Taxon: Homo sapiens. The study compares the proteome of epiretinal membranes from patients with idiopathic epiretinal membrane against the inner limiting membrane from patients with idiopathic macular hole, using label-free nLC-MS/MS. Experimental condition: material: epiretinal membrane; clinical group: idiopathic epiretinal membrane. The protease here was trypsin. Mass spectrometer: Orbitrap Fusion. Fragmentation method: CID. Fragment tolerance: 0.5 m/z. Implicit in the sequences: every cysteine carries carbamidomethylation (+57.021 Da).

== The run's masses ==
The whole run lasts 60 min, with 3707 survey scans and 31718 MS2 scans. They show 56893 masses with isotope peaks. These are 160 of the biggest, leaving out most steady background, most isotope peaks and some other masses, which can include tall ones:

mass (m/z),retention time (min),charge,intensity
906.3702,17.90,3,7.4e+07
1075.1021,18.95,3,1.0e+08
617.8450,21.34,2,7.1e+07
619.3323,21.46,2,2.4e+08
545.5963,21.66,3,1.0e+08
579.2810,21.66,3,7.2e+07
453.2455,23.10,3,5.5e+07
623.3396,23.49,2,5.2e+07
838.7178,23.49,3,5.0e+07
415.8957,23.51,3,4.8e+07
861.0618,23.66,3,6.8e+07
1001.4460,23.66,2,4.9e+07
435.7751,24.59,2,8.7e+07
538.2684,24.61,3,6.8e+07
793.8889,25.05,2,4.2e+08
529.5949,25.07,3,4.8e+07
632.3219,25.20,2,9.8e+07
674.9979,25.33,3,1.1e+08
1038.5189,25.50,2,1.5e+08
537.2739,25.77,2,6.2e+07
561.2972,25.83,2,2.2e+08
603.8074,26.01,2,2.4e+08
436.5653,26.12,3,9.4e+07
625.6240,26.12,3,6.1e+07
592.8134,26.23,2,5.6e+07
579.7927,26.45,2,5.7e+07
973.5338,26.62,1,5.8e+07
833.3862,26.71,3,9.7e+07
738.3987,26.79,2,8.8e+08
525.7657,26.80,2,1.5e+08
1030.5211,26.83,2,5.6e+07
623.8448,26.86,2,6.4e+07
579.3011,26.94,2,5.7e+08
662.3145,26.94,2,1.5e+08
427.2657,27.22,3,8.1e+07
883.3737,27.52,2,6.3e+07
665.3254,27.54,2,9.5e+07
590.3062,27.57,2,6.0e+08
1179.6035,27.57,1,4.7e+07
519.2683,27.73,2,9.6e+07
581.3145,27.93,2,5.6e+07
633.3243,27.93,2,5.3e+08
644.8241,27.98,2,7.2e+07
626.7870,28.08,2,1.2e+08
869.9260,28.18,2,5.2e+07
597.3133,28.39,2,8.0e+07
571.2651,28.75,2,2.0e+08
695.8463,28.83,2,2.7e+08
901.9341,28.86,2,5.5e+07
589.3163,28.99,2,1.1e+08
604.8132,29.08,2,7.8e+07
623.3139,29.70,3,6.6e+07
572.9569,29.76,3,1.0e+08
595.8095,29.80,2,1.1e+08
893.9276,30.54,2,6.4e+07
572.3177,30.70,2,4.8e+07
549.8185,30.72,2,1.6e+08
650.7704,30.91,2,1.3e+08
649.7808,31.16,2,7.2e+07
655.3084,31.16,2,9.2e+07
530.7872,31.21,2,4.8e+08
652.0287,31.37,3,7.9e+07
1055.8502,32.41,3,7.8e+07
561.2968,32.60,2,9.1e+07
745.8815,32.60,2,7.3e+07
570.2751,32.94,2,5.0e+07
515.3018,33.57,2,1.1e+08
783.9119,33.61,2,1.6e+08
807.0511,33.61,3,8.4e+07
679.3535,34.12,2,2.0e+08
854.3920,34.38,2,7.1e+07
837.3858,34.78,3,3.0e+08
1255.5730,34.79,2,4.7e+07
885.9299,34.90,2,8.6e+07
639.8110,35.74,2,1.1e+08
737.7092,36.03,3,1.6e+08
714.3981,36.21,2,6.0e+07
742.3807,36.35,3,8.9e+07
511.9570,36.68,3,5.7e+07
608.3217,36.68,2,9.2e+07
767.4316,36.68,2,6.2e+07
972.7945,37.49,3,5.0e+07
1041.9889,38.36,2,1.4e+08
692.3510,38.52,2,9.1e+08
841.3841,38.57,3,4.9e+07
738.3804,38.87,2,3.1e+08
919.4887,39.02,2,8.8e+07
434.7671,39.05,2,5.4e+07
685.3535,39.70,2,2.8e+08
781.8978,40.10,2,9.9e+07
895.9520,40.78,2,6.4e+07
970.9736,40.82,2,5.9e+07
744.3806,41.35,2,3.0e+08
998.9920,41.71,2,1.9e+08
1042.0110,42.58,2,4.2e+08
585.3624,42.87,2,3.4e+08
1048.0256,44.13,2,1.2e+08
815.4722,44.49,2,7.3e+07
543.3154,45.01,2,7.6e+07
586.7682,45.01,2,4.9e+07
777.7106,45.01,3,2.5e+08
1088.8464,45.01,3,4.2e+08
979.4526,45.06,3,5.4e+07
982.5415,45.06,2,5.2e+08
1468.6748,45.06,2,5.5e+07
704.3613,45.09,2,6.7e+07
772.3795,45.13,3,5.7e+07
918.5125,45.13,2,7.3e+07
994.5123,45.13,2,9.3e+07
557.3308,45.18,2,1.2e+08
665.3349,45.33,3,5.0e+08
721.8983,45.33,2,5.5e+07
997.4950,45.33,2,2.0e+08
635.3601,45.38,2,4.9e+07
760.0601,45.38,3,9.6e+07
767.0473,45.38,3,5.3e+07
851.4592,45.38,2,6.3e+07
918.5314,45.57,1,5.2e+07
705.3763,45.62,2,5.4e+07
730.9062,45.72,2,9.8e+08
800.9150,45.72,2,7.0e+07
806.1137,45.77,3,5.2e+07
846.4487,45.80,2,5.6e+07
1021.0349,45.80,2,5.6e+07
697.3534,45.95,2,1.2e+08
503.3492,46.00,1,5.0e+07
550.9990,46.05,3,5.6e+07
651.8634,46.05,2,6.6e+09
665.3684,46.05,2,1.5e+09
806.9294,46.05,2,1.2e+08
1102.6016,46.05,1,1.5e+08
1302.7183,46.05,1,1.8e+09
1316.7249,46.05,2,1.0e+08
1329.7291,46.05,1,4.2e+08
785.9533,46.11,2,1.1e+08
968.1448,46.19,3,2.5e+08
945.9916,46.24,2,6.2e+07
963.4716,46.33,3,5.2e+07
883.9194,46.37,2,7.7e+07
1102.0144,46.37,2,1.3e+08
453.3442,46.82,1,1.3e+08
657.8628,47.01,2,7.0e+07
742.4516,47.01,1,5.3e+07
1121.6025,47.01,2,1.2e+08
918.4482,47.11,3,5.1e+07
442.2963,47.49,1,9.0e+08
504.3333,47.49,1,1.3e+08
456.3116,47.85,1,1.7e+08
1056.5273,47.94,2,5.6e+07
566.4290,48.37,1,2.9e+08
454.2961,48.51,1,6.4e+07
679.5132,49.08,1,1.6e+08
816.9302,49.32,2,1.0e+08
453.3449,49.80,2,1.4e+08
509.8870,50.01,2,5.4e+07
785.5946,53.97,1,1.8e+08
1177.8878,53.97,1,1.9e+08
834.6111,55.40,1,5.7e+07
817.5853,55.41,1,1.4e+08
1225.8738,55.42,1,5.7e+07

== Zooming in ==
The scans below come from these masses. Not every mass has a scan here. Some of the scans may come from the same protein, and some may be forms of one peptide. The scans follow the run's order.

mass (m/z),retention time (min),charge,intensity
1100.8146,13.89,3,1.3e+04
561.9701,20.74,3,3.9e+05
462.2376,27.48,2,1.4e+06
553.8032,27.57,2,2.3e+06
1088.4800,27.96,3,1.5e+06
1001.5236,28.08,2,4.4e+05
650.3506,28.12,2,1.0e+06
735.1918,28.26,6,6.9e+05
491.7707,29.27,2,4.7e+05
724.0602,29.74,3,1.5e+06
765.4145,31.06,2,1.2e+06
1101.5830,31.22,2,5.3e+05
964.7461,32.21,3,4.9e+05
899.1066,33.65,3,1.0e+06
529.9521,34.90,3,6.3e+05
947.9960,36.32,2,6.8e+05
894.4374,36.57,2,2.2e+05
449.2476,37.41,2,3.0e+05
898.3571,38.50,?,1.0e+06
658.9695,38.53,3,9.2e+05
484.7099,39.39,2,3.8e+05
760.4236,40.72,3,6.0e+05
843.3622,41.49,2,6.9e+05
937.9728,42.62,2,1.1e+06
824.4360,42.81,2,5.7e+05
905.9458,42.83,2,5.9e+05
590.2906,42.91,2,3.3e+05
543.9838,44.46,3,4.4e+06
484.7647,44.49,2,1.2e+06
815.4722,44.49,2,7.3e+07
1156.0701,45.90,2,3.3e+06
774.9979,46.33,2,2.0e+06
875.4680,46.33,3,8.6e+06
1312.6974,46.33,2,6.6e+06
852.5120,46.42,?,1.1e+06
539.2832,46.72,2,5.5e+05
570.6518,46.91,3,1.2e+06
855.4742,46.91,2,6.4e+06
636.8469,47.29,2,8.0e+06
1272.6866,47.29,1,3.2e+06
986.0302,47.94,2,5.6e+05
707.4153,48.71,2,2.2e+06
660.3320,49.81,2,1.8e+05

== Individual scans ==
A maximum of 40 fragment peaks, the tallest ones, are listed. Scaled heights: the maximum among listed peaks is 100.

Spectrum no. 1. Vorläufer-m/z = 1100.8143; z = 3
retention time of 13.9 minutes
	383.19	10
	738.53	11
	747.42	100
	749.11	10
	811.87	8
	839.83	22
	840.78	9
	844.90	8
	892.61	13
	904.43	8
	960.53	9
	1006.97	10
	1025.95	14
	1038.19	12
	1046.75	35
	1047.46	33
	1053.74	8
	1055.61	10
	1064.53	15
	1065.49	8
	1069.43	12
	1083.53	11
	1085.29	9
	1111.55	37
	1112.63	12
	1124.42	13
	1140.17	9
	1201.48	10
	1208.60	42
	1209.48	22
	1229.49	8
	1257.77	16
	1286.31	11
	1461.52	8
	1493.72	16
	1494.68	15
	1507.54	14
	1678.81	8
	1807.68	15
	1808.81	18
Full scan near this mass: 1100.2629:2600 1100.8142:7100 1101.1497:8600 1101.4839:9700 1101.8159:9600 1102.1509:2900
Proposed peptide: GPAGP[Oxidation]P[Oxidation]GGP[Oxidation]GDKGDP[Oxidation]GEDGQP[Oxidation]GPDGPP[Oxidation]GPAGTTGQR
Confidence in the match: 0.30
Not ruled out: another sequence or form, 0.70
Interpreted peaks:
y16++	747.42
b14	1208.60
y12	1111.55
y22++	1046.75
b14 M+1	1209.48
y18++	839.83
b20 M+1	1808.81
b28++	1257.77
y16	1493.72
b20	1807.68
y16 M+1	1494.68
b17	1507.54
y33+++	1025.95
y12 M+1	1112.63
b23++ or y22-H2O++	1038.19
y32+++	1006.97
b18++	811.87
b27++	1229.49
y18	1678.81
b20++	904.43

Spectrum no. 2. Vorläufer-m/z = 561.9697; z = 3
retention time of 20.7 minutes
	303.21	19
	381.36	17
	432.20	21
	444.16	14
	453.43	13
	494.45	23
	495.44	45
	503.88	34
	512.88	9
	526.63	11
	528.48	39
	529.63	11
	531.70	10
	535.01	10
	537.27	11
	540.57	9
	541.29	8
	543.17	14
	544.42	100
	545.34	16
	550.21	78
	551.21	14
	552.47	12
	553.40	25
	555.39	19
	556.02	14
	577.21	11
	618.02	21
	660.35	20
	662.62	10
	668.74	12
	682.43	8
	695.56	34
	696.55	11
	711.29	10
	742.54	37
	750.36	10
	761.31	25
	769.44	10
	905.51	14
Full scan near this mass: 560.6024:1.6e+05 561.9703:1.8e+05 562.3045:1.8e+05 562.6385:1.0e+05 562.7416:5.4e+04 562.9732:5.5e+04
Proposed peptide: EAPSKPITVTVEEQR
Confidence in the match: 0.75
Not ruled out: another sequence or form, 0.25
Interpreted peaks:
y13+++	495.44
y13++	742.54
b10-H2O++	503.88
y6	761.31
y3	432.20
b12-H2O++	618.02
y5	660.35
y2	303.21
y6++	381.36
precursor-H2O+++	556.02
y4-H2O	543.17
b9-H2O++	453.43
b10++	512.88

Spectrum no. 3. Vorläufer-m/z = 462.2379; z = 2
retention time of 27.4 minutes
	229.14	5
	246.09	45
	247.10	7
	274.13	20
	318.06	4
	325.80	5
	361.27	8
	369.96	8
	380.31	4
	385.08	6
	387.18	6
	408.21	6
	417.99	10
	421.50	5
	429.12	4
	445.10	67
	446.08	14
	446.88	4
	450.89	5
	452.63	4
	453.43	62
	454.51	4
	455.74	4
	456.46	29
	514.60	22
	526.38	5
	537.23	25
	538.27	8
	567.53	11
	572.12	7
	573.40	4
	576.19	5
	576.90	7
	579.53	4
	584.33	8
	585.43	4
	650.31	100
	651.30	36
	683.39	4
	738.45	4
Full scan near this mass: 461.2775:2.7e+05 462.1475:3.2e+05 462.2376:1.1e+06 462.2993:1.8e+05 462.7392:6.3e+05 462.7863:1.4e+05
Proposed peptide: CIIENFK
Confidence in the match: 0.85
Not ruled out: another sequence or form, 0.15
Interpreted peaks:
y5	650.31
precursor-H2O++	453.43
a2	246.09
y5 M+1	651.30
y4	537.23
b2	274.13
y4 M+1	538.27
b3	387.18
y3	408.21
y5++	325.80

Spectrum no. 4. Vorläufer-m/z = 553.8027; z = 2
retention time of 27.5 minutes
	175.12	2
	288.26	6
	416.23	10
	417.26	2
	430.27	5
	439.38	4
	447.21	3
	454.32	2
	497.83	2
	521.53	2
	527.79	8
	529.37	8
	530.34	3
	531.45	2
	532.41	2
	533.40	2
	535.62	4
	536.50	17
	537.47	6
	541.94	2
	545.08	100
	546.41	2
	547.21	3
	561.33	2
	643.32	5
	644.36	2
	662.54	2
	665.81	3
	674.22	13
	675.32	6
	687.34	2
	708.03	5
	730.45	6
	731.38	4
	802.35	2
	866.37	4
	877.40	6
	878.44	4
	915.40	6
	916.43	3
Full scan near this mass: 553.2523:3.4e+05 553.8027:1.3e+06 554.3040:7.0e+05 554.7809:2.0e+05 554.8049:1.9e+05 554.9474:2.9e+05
Proposed peptide: QTFSNLQIR
Confidence in the match: 0.99
Not ruled out: n/a
Interpreted peaks:
precursor-H2O++	545.08
b6-NH3	674.22
y3	416.23
y4	529.37
y2	288.26
y7	877.40
b6-NH3 M+1	675.32
b8-NH3	915.40
y6	730.45
y5	643.32
y7++	439.38
y7 M+1	878.44
y6 M+1	731.38
b8-NH3 M+1	916.43
b4-NH3	447.21
y4 M+1	530.34
b7-NH3	802.35
y5 M+1	644.36
y3 M+1	417.26
y1	175.12

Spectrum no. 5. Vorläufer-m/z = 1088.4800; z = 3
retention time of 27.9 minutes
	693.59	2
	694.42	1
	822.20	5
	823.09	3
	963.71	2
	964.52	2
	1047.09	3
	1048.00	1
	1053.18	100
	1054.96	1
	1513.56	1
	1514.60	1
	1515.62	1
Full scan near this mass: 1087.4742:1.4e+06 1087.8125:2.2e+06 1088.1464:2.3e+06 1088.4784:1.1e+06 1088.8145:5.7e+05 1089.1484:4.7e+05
Proposed peptide: QGSSVSQDSDSEGHSEDSERWSGSASRNHR at M+2
Confidence in the match: 0.55
Not ruled out: another sequence or form, 0.45
Interpreted peaks:
b20++	1053.18

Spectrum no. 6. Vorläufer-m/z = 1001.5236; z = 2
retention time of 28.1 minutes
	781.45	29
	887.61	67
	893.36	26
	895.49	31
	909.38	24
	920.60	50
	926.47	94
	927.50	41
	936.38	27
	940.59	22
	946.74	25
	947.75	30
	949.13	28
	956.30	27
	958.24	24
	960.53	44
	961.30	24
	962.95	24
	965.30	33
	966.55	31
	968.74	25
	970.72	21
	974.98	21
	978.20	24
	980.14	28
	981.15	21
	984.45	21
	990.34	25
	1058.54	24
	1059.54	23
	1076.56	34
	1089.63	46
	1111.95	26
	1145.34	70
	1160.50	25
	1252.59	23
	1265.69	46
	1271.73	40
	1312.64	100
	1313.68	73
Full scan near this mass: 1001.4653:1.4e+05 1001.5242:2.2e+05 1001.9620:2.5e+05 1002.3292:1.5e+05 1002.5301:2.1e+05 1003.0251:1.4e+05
Proposed peptide: VTGTQGANLAYPAGSTQPIR
Confidence in the match: 0.60
Not ruled out: another sequence or form, 0.40
Interpreted peaks:
y9	926.47
y10	1089.63
y9 M+1	927.50
b11	1076.56
b10-H2O	895.49
y11	1160.50
y9-NH3	909.38
b11-H2O	1058.54

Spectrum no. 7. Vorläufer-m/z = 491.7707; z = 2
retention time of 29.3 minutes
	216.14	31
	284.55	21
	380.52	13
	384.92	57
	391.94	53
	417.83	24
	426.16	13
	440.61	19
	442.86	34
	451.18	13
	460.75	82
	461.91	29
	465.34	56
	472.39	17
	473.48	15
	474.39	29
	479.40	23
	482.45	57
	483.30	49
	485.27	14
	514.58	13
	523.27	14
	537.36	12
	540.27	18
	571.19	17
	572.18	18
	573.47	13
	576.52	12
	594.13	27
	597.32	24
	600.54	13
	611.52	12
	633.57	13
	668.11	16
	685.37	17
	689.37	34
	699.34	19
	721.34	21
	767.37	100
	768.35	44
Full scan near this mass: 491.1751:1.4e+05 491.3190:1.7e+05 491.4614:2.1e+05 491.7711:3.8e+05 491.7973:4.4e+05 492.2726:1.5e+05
Proposed peptide: SQGLNLHTL
Confidence in the match: 0.95
Not ruled out: n/a
Interpreted peaks:
y7	767.37
precursor-H2O++	482.45
y7 M+1	768.35
b2	216.14
y5	597.32

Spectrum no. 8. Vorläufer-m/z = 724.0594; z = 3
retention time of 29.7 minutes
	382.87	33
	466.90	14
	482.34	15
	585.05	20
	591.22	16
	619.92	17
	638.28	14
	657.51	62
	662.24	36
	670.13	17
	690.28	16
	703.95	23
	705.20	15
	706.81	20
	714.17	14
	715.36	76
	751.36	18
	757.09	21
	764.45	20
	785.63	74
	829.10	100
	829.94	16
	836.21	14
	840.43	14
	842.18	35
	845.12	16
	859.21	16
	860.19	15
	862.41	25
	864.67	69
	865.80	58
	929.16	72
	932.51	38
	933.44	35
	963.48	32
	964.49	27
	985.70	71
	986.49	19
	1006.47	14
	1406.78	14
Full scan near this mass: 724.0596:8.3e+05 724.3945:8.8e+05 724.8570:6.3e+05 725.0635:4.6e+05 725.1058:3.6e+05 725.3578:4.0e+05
Proposed peptide: VTIEASGSSAVHVPAPGGAPPIR
Confidence in the match: 0.99
Not ruled out: n/a
Interpreted peaks:
y18++	829.10
y17++	785.63
y20++	929.16
y21++	985.70
y19++	864.67
y21+++	657.51
y10	932.51
y8++	382.87
b15++	703.95
y16++	757.09
y8	764.45
y12++	585.05
b13++ or y20+++	619.92
y14++	670.13
b19++	845.12
y4	482.34
b15	1406.78
y10++	466.90
b19-H2O++	836.21

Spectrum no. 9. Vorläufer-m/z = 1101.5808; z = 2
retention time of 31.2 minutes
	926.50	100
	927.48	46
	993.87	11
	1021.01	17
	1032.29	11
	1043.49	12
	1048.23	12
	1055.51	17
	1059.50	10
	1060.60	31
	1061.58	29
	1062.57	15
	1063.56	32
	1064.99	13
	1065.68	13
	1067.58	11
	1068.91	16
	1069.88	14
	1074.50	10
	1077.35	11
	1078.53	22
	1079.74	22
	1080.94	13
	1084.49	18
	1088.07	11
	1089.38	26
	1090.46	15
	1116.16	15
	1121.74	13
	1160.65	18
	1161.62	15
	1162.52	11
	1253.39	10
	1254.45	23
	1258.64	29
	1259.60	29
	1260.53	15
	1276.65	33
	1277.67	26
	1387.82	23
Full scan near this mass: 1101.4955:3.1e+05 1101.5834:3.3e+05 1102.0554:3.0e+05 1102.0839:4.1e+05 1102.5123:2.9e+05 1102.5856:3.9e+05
Proposed peptide: VTVTGTQGANLAYPAGSTQPIR
Confidence in the match: 0.60
Not ruled out: another sequence or form, 0.40
Interpreted peaks:
y9	926.50
y9 M+1	927.48
b13	1276.65
b13-H2O	1258.64
b13 M+1	1277.67
y13	1387.82
y11	1160.65
y11 M+1	1161.62

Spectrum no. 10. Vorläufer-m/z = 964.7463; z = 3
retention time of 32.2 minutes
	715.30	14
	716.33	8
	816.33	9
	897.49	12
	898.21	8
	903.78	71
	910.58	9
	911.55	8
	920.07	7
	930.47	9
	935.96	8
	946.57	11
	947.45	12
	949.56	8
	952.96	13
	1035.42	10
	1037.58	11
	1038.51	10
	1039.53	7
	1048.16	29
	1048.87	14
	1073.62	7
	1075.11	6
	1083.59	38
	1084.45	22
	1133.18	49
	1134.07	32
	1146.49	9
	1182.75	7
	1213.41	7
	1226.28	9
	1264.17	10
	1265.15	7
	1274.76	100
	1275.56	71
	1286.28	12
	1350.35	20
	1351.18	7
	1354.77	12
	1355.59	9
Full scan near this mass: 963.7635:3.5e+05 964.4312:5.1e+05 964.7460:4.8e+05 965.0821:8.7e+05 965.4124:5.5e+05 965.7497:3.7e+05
Proposed peptide: SPCPSVVAPVCGSDASTYSNECELQR with a sodium ion in place of a proton (+21.982 Da); the site is not settled
Confidence in the match: 0.40
Not ruled out: another sequence or form, 0.60
Interpreted peaks:
y23++	1274.76
y20++	1133.18
y19++	1083.59
y18++	1048.16
y24++	1354.77
y8	1035.42
y6-H2O	816.33
y22++	1226.28
y7-H2O	930.47
y21++	1182.75

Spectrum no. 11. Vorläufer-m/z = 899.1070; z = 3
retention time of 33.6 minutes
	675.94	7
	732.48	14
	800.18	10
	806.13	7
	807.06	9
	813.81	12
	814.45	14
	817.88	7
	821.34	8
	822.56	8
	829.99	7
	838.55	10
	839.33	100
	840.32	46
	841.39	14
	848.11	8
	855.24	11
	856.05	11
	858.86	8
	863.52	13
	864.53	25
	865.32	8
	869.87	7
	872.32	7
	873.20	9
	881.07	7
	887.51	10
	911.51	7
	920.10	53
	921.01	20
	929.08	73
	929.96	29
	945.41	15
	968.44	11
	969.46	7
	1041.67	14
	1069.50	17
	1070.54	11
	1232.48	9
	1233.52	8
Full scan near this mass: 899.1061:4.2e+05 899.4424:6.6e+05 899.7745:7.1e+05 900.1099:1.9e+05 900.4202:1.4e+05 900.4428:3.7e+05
Proposed peptide: LSGVQDGHQDISLLYTEPGAGQTHTA
Confidence in the match: 0.90
Not ruled out: n/a
Interpreted peaks:
y9	839.33
b17++	929.08
b17-H2O++	920.10
y9 M+1	840.32
b16++	864.53
y11	1069.50
b14++	732.48
b20++	1041.67
b15++ or y23+++	813.81
y10	968.44
y11 M+1	1070.54
y17++	887.51
y12	1232.48
y12 M+1	1233.52
y16++	829.99
b13++	675.94
y10 M+1	969.46

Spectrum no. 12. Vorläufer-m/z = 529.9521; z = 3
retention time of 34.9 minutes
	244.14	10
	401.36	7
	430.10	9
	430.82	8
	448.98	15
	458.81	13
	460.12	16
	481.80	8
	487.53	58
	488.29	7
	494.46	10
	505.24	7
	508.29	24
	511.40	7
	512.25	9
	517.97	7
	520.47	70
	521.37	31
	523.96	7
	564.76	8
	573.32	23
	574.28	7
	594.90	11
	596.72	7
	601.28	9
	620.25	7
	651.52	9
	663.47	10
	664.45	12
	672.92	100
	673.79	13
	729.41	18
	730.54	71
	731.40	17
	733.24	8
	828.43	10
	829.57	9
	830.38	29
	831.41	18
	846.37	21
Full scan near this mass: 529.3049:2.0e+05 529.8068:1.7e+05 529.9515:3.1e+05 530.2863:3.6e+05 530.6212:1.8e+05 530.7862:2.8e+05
Proposed peptide: GADPDKFQGVIAELK
Confidence in the match: 0.99
Not ruled out: n/a
Interpreted peaks:
y12++	672.92
y13++	730.54
y13+++	487.53
b10++	508.29
y5	573.32
y7	729.41
b9++	458.81
b3	244.14
b8++	430.10
b11++	564.76
precursor-H2O+++	523.96
y5 M+1	574.28

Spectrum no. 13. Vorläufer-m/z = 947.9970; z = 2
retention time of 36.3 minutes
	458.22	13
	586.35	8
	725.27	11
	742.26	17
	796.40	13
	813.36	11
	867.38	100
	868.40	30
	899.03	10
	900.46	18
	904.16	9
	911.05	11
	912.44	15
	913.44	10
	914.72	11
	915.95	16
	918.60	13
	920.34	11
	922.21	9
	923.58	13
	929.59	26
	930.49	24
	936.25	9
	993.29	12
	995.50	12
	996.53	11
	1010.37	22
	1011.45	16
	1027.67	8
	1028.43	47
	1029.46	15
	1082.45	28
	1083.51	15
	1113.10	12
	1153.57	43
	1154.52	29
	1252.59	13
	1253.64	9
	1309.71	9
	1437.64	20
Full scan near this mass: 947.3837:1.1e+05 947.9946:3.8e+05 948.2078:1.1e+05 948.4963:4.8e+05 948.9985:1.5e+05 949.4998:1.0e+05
Proposed peptide: GNNIMLVASQPALQGPER
Confidence in the match: 0.90
Not ruled out: n/a
Interpreted peaks:
y8	867.38
b10	1028.43
y11	1153.57
y8 M+1	868.40
y11 M+1	1154.52
y10	1082.45
b10-H2O	1010.37
b14	1437.64
b9	900.46
b7	742.26
b10 M+1	1029.46
y10 M+1	1083.51
b8-NH3 or y15-H2O++	796.40
y12	1252.59
y4	458.22
y9	995.50
b8	813.36
b7-NH3	725.27
y12 M+1	1253.64
b13	1309.71
y5	586.35

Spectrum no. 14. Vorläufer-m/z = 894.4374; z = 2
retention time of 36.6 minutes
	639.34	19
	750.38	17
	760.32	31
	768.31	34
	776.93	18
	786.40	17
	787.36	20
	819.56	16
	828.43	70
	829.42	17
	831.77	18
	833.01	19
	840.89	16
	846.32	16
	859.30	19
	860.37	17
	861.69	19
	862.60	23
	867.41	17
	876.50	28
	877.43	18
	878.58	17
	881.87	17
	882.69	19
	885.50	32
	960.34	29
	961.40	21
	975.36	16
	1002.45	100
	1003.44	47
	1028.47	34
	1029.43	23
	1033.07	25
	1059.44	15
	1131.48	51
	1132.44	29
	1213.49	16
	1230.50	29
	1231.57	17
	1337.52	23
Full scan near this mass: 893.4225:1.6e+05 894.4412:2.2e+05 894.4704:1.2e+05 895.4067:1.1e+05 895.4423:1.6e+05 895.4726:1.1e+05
Proposed peptide: IEPSSSQVAEGQTLDLN
Confidence in the match: 0.55
Not ruled out: another sequence or form, 0.45
Interpreted peaks:
b8	828.43
b10	1028.47
precursor-H2O++	885.50
y7	760.32
y9	960.34
b10 M+1	1029.43
y9 M+1	961.40
b8 M+1	829.42
b12	1213.49
y10	1059.44

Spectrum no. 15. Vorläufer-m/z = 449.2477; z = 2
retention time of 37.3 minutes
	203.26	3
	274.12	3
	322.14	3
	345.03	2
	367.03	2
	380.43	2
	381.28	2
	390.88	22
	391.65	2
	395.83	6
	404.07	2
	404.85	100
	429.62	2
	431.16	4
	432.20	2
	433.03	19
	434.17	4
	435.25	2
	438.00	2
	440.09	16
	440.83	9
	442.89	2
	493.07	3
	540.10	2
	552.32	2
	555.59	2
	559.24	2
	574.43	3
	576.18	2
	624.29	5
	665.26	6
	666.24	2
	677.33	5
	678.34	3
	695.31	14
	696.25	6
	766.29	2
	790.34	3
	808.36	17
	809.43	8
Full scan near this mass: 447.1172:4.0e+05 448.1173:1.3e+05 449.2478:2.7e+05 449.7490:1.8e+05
Proposed peptide: EHLLMALA
Confidence in the match: 0.99
Not ruled out: n/a
Interpreted peaks:
b7++	404.85
b7	808.36
precursor-H2O++	440.09
b6	695.31
b7 M+1	809.43
b6 M+1	696.25
b5	624.29
b6-H2O	677.33
b7-H2O	790.34
y3	274.12

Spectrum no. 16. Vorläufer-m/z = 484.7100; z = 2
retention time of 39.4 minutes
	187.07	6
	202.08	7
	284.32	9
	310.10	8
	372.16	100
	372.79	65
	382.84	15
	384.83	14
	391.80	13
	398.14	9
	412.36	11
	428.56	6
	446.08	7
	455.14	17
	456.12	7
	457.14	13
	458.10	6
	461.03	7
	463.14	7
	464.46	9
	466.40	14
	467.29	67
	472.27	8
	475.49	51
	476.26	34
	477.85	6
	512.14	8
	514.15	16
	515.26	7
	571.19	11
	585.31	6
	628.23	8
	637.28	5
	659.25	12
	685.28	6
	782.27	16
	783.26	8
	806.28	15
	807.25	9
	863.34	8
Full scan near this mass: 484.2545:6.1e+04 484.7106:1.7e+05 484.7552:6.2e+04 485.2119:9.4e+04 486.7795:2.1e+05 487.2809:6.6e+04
Proposed peptide: GEPGGGGFFGS
Confidence in the match: 0.99
Not ruled out: n/a
Interpreted peaks:
precursor-H2O++	475.49
b6	455.14
y5	514.15
y9	782.27
b9	806.28
y4	457.14
b8	659.25
y6	571.19
b5	398.14
b9 M+1	807.25
y7	628.23
b7	512.14
b10	863.34
y9 M+1	783.26
y3	310.10
b6 M+1	456.12
y5 M+1	515.26
y8	685.28
b2	187.07

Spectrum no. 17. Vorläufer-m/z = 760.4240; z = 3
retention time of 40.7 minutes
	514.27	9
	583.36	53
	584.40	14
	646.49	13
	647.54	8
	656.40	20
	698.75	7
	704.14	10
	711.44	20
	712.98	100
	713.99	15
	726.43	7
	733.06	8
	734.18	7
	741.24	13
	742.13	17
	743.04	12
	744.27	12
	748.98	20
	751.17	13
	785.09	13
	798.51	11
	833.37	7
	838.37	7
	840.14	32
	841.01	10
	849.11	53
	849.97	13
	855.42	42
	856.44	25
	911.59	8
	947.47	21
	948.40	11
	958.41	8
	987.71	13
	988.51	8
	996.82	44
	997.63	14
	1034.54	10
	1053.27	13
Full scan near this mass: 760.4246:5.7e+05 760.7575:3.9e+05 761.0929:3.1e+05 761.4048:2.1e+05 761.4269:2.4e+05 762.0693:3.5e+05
Proposed peptide: AIVDGHLQLSYNLGSQPVVLR
Confidence in the match: 0.90
Not ruled out: n/a
Interpreted peaks:
b13++	712.98
b16++	849.11
y5	583.36
b19++	996.82
y8	855.42
b16-H2O++	840.14
y8 M+1	856.44
b9	947.47
y6	711.44
b12++	656.40
y5 M+1	584.40
b14++	741.24
b20++	1053.27
b15++	785.09
b19-H2O++	987.71
y7	798.51
b9 M+1	948.40
b10	1034.54
y8-NH3	838.37

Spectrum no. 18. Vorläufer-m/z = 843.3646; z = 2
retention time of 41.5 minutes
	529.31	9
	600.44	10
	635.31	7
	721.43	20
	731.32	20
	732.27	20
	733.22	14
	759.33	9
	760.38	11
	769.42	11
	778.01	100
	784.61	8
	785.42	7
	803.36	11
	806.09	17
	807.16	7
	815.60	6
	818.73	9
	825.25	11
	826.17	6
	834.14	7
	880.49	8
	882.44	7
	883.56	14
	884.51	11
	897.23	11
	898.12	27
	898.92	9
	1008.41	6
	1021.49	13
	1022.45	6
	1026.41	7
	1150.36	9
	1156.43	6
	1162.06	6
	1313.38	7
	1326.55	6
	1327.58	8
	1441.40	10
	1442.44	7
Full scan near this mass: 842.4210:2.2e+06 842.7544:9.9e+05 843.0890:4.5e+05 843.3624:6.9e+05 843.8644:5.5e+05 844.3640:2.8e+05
Proposed peptide: CEMEQQSQEYQIL
Confidence in the match: 0.90
Not ruled out: n/a
Interpreted peaks:
b6	806.09
b8	1021.49
b11	1441.40
b9	1150.36
y7	880.49
b11 M+1	1442.44
b10	1313.38
b6 M+1	807.16
b8 M+1	1022.45
y8	1008.41

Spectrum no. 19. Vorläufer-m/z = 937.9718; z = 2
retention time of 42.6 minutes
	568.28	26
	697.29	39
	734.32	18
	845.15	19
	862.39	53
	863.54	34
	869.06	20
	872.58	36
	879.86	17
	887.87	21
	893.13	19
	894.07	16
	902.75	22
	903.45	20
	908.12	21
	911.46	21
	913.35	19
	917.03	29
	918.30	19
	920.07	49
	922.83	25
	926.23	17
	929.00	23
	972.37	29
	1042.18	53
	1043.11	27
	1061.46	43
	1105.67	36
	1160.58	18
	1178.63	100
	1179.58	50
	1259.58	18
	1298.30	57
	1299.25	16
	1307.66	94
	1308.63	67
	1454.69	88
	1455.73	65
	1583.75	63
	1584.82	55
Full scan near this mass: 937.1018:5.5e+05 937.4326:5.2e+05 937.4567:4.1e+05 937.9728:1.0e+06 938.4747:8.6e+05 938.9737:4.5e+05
Proposed peptide: TSVQTVVVGHAVEFECL
Confidence in the match: 0.99
Not ruled out: n/a
Interpreted peaks:
b12	1178.63
b13	1307.66
b14	1454.69
b13 M+1	1308.63
b14 M+1	1455.73
b15	1583.75
b15 M+1	1584.82
b12 M+1	1179.58
y9	1061.46
y5	697.29
b16++	872.58
y4	568.28
precursor-H2O++	929.00
y11	1259.58
y10 or b12-H2O	1160.58

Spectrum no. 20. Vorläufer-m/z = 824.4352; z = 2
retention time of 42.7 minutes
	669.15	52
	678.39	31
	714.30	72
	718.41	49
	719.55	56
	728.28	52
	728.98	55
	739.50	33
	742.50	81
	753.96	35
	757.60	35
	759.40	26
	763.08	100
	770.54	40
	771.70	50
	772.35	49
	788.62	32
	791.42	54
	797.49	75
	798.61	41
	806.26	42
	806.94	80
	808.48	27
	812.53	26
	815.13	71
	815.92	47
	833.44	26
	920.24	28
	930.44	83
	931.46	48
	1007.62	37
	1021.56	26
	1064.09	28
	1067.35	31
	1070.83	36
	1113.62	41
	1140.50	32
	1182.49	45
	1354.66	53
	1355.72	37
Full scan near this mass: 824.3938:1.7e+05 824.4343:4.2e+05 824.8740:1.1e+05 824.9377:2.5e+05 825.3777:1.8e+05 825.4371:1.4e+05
Proposed peptide: YRIPADVDPLTITSS
Confidence in the match: 0.99
Not ruled out: n/a
Interpreted peaks:
b8	930.44
precursor-H2O++	815.13
b12	1354.66
y7	718.41
b8 M+1	931.46
b12 M+1	1355.72
b10	1140.50
y8	833.44

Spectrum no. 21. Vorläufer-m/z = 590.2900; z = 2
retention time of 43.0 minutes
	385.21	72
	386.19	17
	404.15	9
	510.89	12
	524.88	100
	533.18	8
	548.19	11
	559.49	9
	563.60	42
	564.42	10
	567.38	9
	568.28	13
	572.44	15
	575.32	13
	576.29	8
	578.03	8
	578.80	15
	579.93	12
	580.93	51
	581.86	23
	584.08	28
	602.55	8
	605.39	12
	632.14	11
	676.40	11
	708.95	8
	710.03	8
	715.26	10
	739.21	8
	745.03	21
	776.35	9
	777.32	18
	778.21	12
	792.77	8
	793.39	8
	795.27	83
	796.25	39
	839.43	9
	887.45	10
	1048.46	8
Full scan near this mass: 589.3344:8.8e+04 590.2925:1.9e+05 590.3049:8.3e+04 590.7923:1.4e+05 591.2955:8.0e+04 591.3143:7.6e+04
Proposed peptide: CTIEAGYPGVL
Confidence in the match: 0.99
Not ruled out: n/a
Interpreted peaks:
b7	795.27
y4	385.21
precursor-H2O++	580.93
b7 M+1	796.25
b7-H2O	777.32
y4 M+1	386.19
b5	575.32
y6	605.39
b7-H2O M+1	778.21
y5	548.19
b6	632.14
y7	676.40
b10	1048.46

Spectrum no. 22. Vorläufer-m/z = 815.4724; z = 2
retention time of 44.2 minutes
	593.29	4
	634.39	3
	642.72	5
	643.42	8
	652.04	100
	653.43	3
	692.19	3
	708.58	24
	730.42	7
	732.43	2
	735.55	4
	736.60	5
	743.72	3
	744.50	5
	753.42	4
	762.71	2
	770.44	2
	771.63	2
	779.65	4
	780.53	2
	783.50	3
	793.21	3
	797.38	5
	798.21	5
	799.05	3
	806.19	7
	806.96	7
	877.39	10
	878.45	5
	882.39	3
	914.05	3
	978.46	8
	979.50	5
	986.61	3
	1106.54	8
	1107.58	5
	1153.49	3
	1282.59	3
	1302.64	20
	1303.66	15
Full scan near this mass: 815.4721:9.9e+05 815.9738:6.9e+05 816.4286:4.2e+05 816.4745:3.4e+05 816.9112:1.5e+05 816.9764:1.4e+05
Against scan 4, the neutral mass is about 523.34 Da heavier. Shared peaks include scan 4's y5, y6 and y7.
Proposed peptide: ITIPVQTFSNLQIR
Confidence in the match: 0.99
Not ruled out: n/a
Interpreted peaks:
y11++	652.04
y12++	708.58
y11	1302.64
y11 M+1	1303.66
y7	877.39
y9	1106.54
y8	978.46
y5	643.42
y6	730.42
y7 M+1	878.45
y9 M+1	1107.58
y8 M+1	979.50
b7	753.42
b6-H2O	634.39
b8-H2O	882.39

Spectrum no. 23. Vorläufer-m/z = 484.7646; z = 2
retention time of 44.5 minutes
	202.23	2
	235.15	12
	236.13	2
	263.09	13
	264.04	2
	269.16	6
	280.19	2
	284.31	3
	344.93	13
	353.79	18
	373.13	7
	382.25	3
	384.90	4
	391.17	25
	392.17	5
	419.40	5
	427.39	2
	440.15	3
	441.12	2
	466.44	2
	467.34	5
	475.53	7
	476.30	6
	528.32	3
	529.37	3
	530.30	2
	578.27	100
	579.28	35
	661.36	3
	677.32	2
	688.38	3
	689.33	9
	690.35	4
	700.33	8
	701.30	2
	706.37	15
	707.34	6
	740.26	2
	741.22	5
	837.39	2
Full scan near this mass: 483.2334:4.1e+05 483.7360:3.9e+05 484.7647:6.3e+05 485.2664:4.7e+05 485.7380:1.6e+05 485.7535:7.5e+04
Proposed peptide: DFQPVLHL
Confidence in the match: 0.99
Not ruled out: n/a
Interpreted peaks:
y5	578.27
y5 M+1	579.28
b3	391.17
y6++	353.79
y6	706.37
b2	263.09
a2	235.15
y6-NH3	689.33
b6	700.33
b3-H2O	373.13
y6 M+1	707.34
y2	269.16
b3 M+1	392.17
y6-NH3 M+1	690.35
y3	382.25
y6-H2O	688.38
b6 M+1	701.30
y7++	427.39
b7	837.39

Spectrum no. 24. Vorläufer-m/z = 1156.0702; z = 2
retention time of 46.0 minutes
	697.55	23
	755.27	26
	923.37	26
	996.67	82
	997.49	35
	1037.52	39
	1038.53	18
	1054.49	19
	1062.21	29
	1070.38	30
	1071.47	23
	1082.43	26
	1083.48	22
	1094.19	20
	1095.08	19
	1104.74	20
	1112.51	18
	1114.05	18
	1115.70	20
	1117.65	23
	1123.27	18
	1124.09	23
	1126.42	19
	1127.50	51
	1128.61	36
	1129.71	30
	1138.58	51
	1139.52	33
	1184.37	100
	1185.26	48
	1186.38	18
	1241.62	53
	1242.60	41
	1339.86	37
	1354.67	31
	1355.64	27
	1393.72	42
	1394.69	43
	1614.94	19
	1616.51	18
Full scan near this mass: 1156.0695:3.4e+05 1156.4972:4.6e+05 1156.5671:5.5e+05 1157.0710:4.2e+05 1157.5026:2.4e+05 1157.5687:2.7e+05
Proposed peptide: LLENEETQINGFCIIENFK
Confidence in the match: 0.90
Not ruled out: n/a
Interpreted peaks:
b10	1184.37
y10	1241.62
y9	1127.50
b10 M+1	1185.26
y10 M+1	1242.60
y9 M+1	1128.61
y11	1354.67
y8 or b9	1070.38
y11 M+1	1355.64
y7	923.37

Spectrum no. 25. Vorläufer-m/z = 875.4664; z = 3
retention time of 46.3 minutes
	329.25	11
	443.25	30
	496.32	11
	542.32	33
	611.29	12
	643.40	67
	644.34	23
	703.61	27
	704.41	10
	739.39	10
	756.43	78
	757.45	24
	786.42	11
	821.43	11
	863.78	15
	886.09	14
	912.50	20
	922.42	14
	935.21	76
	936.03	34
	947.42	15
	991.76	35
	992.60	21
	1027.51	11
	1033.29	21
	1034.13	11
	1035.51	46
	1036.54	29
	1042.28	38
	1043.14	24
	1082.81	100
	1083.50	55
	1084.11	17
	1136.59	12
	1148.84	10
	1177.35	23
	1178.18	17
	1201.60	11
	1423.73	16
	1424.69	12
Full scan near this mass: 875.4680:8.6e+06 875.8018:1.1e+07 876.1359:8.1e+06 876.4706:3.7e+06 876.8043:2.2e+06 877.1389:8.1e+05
Proposed peptide: IPADVDPLTITSSLSSDGVLTVNGPR
Confidence in the match: 0.99
Not ruled out: n/a
Interpreted peaks:
b22-H2O++	1082.81
y7	756.43
b19++	935.21
y6	643.40
b10	1035.51
b21++	1042.28
b20++	991.76
y5	542.32
y4	443.25
b10 M+1	1036.54
b14-H2O++	703.61
y7 M+1	757.45
b24++	1177.35
y6 M+1	644.34
b21-H2O++	1033.29
y9	912.50
b14	1423.73
b9	922.42
b14 M+1	1424.69
b11	1136.59
b6	611.29
b8	821.43
y16-H2O++	786.42
y3	329.25
y10	1027.51
b5	496.32
y12	1201.60
y7-NH3	739.39
b23++	1148.84

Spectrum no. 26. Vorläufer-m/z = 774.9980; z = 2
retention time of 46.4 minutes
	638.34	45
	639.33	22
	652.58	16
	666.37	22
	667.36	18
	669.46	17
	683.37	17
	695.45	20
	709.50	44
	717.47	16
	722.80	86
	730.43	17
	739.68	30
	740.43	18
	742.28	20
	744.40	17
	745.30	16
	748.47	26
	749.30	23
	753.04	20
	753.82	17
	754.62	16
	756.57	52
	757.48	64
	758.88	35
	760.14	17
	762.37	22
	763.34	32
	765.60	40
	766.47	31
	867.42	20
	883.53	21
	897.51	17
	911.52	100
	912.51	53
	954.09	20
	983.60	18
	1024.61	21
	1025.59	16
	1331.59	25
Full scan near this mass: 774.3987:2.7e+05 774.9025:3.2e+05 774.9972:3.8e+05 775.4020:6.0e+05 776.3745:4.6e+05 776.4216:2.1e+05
Proposed peptide: unassigned

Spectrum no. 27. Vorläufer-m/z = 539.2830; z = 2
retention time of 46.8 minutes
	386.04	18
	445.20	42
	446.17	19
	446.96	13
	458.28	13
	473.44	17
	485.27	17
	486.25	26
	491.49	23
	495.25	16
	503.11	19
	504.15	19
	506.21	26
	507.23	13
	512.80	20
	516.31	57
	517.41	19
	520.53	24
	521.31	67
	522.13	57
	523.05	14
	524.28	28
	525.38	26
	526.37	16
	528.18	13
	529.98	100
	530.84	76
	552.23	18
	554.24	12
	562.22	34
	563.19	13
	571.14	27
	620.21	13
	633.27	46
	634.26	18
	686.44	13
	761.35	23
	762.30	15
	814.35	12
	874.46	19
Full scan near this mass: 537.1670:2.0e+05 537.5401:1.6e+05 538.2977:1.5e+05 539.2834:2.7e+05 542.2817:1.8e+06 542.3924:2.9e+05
Proposed peptide: VDFSLAGALNA
Confidence in the match: 0.55
Not ruled out: another sequence or form, 0.45
Interpreted peaks:
precursor-H2O++	529.98
y6	516.31
b6	633.27
y5	445.20
b5	562.22
b8	761.35
y6 M+1	517.41
b9	874.46
b6 M+1	634.26
b5 M+1	563.19

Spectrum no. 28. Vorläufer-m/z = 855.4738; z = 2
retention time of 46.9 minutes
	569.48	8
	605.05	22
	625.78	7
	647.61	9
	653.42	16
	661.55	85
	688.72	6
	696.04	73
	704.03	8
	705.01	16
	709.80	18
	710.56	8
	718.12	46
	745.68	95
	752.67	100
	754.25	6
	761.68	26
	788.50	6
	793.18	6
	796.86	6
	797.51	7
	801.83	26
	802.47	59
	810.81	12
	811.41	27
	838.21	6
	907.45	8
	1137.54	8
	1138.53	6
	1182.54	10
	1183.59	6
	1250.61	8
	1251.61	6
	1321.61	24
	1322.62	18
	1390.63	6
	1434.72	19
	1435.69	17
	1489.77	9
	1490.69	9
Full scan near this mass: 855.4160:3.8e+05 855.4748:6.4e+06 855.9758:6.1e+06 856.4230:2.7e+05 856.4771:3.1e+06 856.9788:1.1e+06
Proposed peptide: LPAFVGQWTHLALSVA
Confidence in the match: 0.99
Not ruled out: n/a
Interpreted peaks:
b12++	661.55
b13++	718.12
y8	811.41
b12	1321.61
b13	1434.72
b12 M+1	1322.62
b13 M+1	1435.69
b15++	810.81
y11	1182.54
b10++	569.48
b11	1250.61
b10	1137.54
b11++	625.78
b11 M+1	1251.61
b10 M+1	1138.53
y11 M+1	1183.59

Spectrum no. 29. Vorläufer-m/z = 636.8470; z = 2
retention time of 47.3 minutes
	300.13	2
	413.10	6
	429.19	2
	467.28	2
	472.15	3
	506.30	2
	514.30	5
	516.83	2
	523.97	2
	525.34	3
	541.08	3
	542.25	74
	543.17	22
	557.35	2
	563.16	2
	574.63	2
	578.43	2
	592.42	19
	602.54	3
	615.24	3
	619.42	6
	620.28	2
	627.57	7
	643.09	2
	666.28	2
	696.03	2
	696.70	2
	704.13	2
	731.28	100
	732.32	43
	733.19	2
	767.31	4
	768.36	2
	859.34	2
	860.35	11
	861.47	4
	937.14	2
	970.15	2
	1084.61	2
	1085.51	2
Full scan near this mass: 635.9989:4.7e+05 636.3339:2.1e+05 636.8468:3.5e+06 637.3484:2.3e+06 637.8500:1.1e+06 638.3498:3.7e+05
Proposed peptide: GLELEPGAGLFVA
Confidence in the match: 0.99
Not ruled out: n/a
Interpreted peaks:
y8	731.28
b5	542.25
y8 M+1	732.32
b5 M+1	543.17
y9	860.35
b4	413.10
a5	514.30
b8	767.31
y9 M+1	861.47
y5	506.30
b8 M+1	768.36
b3	300.13

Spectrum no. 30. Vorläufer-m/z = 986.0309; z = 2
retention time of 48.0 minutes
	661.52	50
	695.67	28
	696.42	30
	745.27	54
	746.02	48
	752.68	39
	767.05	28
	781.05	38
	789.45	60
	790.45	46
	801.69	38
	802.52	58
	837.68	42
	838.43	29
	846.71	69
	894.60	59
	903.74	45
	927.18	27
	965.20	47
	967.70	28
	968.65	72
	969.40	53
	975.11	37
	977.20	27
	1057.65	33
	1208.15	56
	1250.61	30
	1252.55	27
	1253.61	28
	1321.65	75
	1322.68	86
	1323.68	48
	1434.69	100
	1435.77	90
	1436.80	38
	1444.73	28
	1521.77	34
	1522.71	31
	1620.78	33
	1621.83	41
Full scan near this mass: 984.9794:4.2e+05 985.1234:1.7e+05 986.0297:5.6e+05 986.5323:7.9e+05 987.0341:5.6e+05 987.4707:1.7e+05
Compared with scan 28, this peptide measures about 261.11 Da heavier. The peaks in common include scan 28's b11, b12, b12++ and b13.
Proposed peptide: LPAFVGQWTHLALSVAGGF
Confidence in the match: 0.60
Not ruled out: another sequence or form, 0.40
Interpreted peaks:
b13	1434.69
b13 M+1	1435.77
b12	1321.65
b16++	846.71
b12++	661.52
b15 M+1	1621.83
b14	1521.77
b15	1620.78
b14 M+1	1522.71
b7-NH3	696.42
b11	1250.61
precursor-H2O++	977.20

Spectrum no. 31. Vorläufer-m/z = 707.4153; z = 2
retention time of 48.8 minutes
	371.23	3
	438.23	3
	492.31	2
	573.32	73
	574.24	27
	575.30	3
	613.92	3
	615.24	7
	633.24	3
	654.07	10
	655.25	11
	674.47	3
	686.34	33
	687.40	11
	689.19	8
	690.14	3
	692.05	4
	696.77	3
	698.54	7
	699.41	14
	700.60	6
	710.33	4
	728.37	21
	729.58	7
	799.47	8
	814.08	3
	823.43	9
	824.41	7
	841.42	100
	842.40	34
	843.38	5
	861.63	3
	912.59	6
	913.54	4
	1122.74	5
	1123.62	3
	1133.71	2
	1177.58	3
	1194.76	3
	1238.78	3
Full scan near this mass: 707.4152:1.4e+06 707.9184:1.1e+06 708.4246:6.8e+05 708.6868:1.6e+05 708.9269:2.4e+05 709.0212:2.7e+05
Proposed peptide: TDIATLLIPAITTA
Confidence in the match: 0.90
Not ruled out: n/a
Interpreted peaks:
b8	841.42
y6	573.32
b8 M+1	842.40
y7	686.34
y6 M+1	574.24
b7	728.37
y7 M+1	687.40
b8-H2O	823.43
y8	799.47
precursor-H2O++	698.54
b6	615.24
y9	912.59
b11	1122.74
y9 M+1	913.54
b7-H2O	710.33
b11 M+1	1123.62

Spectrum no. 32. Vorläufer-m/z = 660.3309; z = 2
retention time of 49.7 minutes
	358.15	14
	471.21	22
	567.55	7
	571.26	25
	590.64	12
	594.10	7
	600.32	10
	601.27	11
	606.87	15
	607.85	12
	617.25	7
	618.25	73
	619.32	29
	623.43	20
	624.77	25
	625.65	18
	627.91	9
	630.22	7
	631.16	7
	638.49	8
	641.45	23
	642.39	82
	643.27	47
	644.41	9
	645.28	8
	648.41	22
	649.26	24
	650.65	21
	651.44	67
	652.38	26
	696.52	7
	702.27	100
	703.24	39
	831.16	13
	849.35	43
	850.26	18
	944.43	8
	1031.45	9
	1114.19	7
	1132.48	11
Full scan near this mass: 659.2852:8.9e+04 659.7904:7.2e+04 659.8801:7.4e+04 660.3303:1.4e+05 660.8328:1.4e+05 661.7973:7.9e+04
Proposed peptide: DELLFPSWEAL
Confidence in the match: 0.45
Not ruled out: another sequence or form, 0.55
Interpreted peaks:
y6	702.27
b5	618.25
precursor-H2O++	651.44
y7	849.35
y6 M+1	703.24
b5 M+1	619.32
b4	471.21
y7 M+1	850.26
b3	358.15
b5-H2O	600.32
y8-H2O	944.43

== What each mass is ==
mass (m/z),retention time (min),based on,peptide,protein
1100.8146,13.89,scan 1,GPAGP[Oxidation]P[Oxidation]GGP[Oxidation]GDKGDP[Oxidation]GEDGQP[Oxidation]GPDGPP[Oxidation]GPAGTTGQR (only a guess),"COL5A2, if the peptide is right"
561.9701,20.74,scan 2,EAPSKPITVTVEEQR (uncertain),"HSPG2, if the peptide is right"
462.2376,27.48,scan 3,CIIENFK,RLBP1
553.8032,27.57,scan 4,QTFSNLQIR,GFAP
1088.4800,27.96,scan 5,QGSSVSQDSDSEGHSEDSERWSGSASRNHR at M+2 (uncertain),"FLG, a contaminant, if the peptide is right"
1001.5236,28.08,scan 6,VTGTQGANLAYPAGSTQPIR (uncertain),"HSPG2, if the peptide is right"
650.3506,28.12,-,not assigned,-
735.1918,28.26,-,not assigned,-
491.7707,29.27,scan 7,SQGLNLHTL,HSPG2
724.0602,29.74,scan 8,VTIEASGSSAVHVPAPGGAPPIR,HSPG2
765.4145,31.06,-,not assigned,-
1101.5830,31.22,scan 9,VTVTGTQGANLAYPAGSTQPIR (uncertain),"HSPG2, if the peptide is right"
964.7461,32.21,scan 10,"SPCPSVVAPVCGSDASTYSNECELQR and a sodium ion in place of a proton (+21.982 Da), position not fixed by the fragments (only a guess)","AGRN, if the peptide is right"
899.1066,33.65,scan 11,LSGVQDGHQDISLLYTEPGAGQTHTA,COL18A1
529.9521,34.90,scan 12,GADPDKFQGVIAELK,COL18A1
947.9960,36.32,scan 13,GNNIMLVASQPALQGPER,HSPG2
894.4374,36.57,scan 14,IEPSSSQVAEGQTLDLN (uncertain),"HSPG2, if the peptide is right"
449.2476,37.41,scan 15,EHLLMALA,HSPG2
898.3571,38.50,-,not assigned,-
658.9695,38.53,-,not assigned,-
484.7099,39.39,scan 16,GEPGGGGFFGS,COL18A1
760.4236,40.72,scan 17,AIVDGHLQLSYNLGSQPVVLR,AGRN
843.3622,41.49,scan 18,CEMEQQSQEYQIL,"KRT16 (or a close relative), a contaminant"
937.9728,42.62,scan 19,TSVQTVVVGHAVEFECL,HSPG2
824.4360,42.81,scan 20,YRIPADVDPLTITSS,CRYAB
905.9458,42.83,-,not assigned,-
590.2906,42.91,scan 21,CTIEAGYPGVL,RLBP1
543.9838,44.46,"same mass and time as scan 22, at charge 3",ITIPVQTFSNLQIR,GFAP
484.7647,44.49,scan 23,DFQPVLHL,COL18A1
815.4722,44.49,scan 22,ITIPVQTFSNLQIR,GFAP
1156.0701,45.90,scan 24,LLENEETQINGFCIIENFK,RLBP1
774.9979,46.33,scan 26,not assigned,-
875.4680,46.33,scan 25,IPADVDPLTITSSLSSDGVLTVNGPR,CRYAB
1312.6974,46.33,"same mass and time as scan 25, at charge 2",IPADVDPLTITSSLSSDGVLTVNGPR,CRYAB
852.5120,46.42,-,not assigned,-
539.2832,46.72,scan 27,VDFSLAGALNA (uncertain),"GFAP, if the peptide is right"
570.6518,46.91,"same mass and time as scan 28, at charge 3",LPAFVGQWTHLALSVA,COL18A1
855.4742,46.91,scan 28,LPAFVGQWTHLALSVA,COL18A1
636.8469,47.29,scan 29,GLELEPGAGLFVA,COL18A1
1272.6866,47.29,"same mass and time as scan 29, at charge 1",GLELEPGAGLFVA,COL18A1
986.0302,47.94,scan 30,LPAFVGQWTHLALSVAGGF (uncertain),"COL18A1, if the peptide is right"
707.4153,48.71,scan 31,TDIATLLIPAITTA,HSPG2
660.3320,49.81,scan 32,DELLFPSWEAL (only a guess),"COL18A1, if the peptide is right"

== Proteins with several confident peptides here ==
- Scans 3, 21 and 24: 3 peptides of Retinaldehyde-binding protein 1 (RLBP1, P12271). These scans cover residues 138-148 and 187-205 of its 317 residues.
- Scans 4 and 22: 2 peptides of Glial fibrillary acidic protein (GFAP, P14136). These scans cover residues 377-390 of its 432 residues. Scan 27 may belong here too.
- Scans 7, 8, 13, 15, 19 and 31: 6 peptides of Basement membrane-specific heparan sulfate proteoglycan core protein (HSPG2, P98160). These scans cover residues 1075-1082, 1439-1456, 2005-2018, 2808-2830, 3495-3511 and 4043-4051 of its 4391 residues. Scans 2, 6, 9 and 14 may belong here too.
- Scans 11, 12, 16, 23, 28 and 29: 6 peptides of Collagen alpha-1(XVIII) chain (COL18A1, P39060). These scans cover residues 540-565, 570-585, 609-621, 625-639, 1340-1350 and 1576-1583 of its 1754 residues. Scans 30 and 32 may belong here too.
- Scans 20 and 25: 2 peptides of Alpha-crystallin B chain (CRYAB, P02511). These scans cover residues 122-149 of its 175 residues.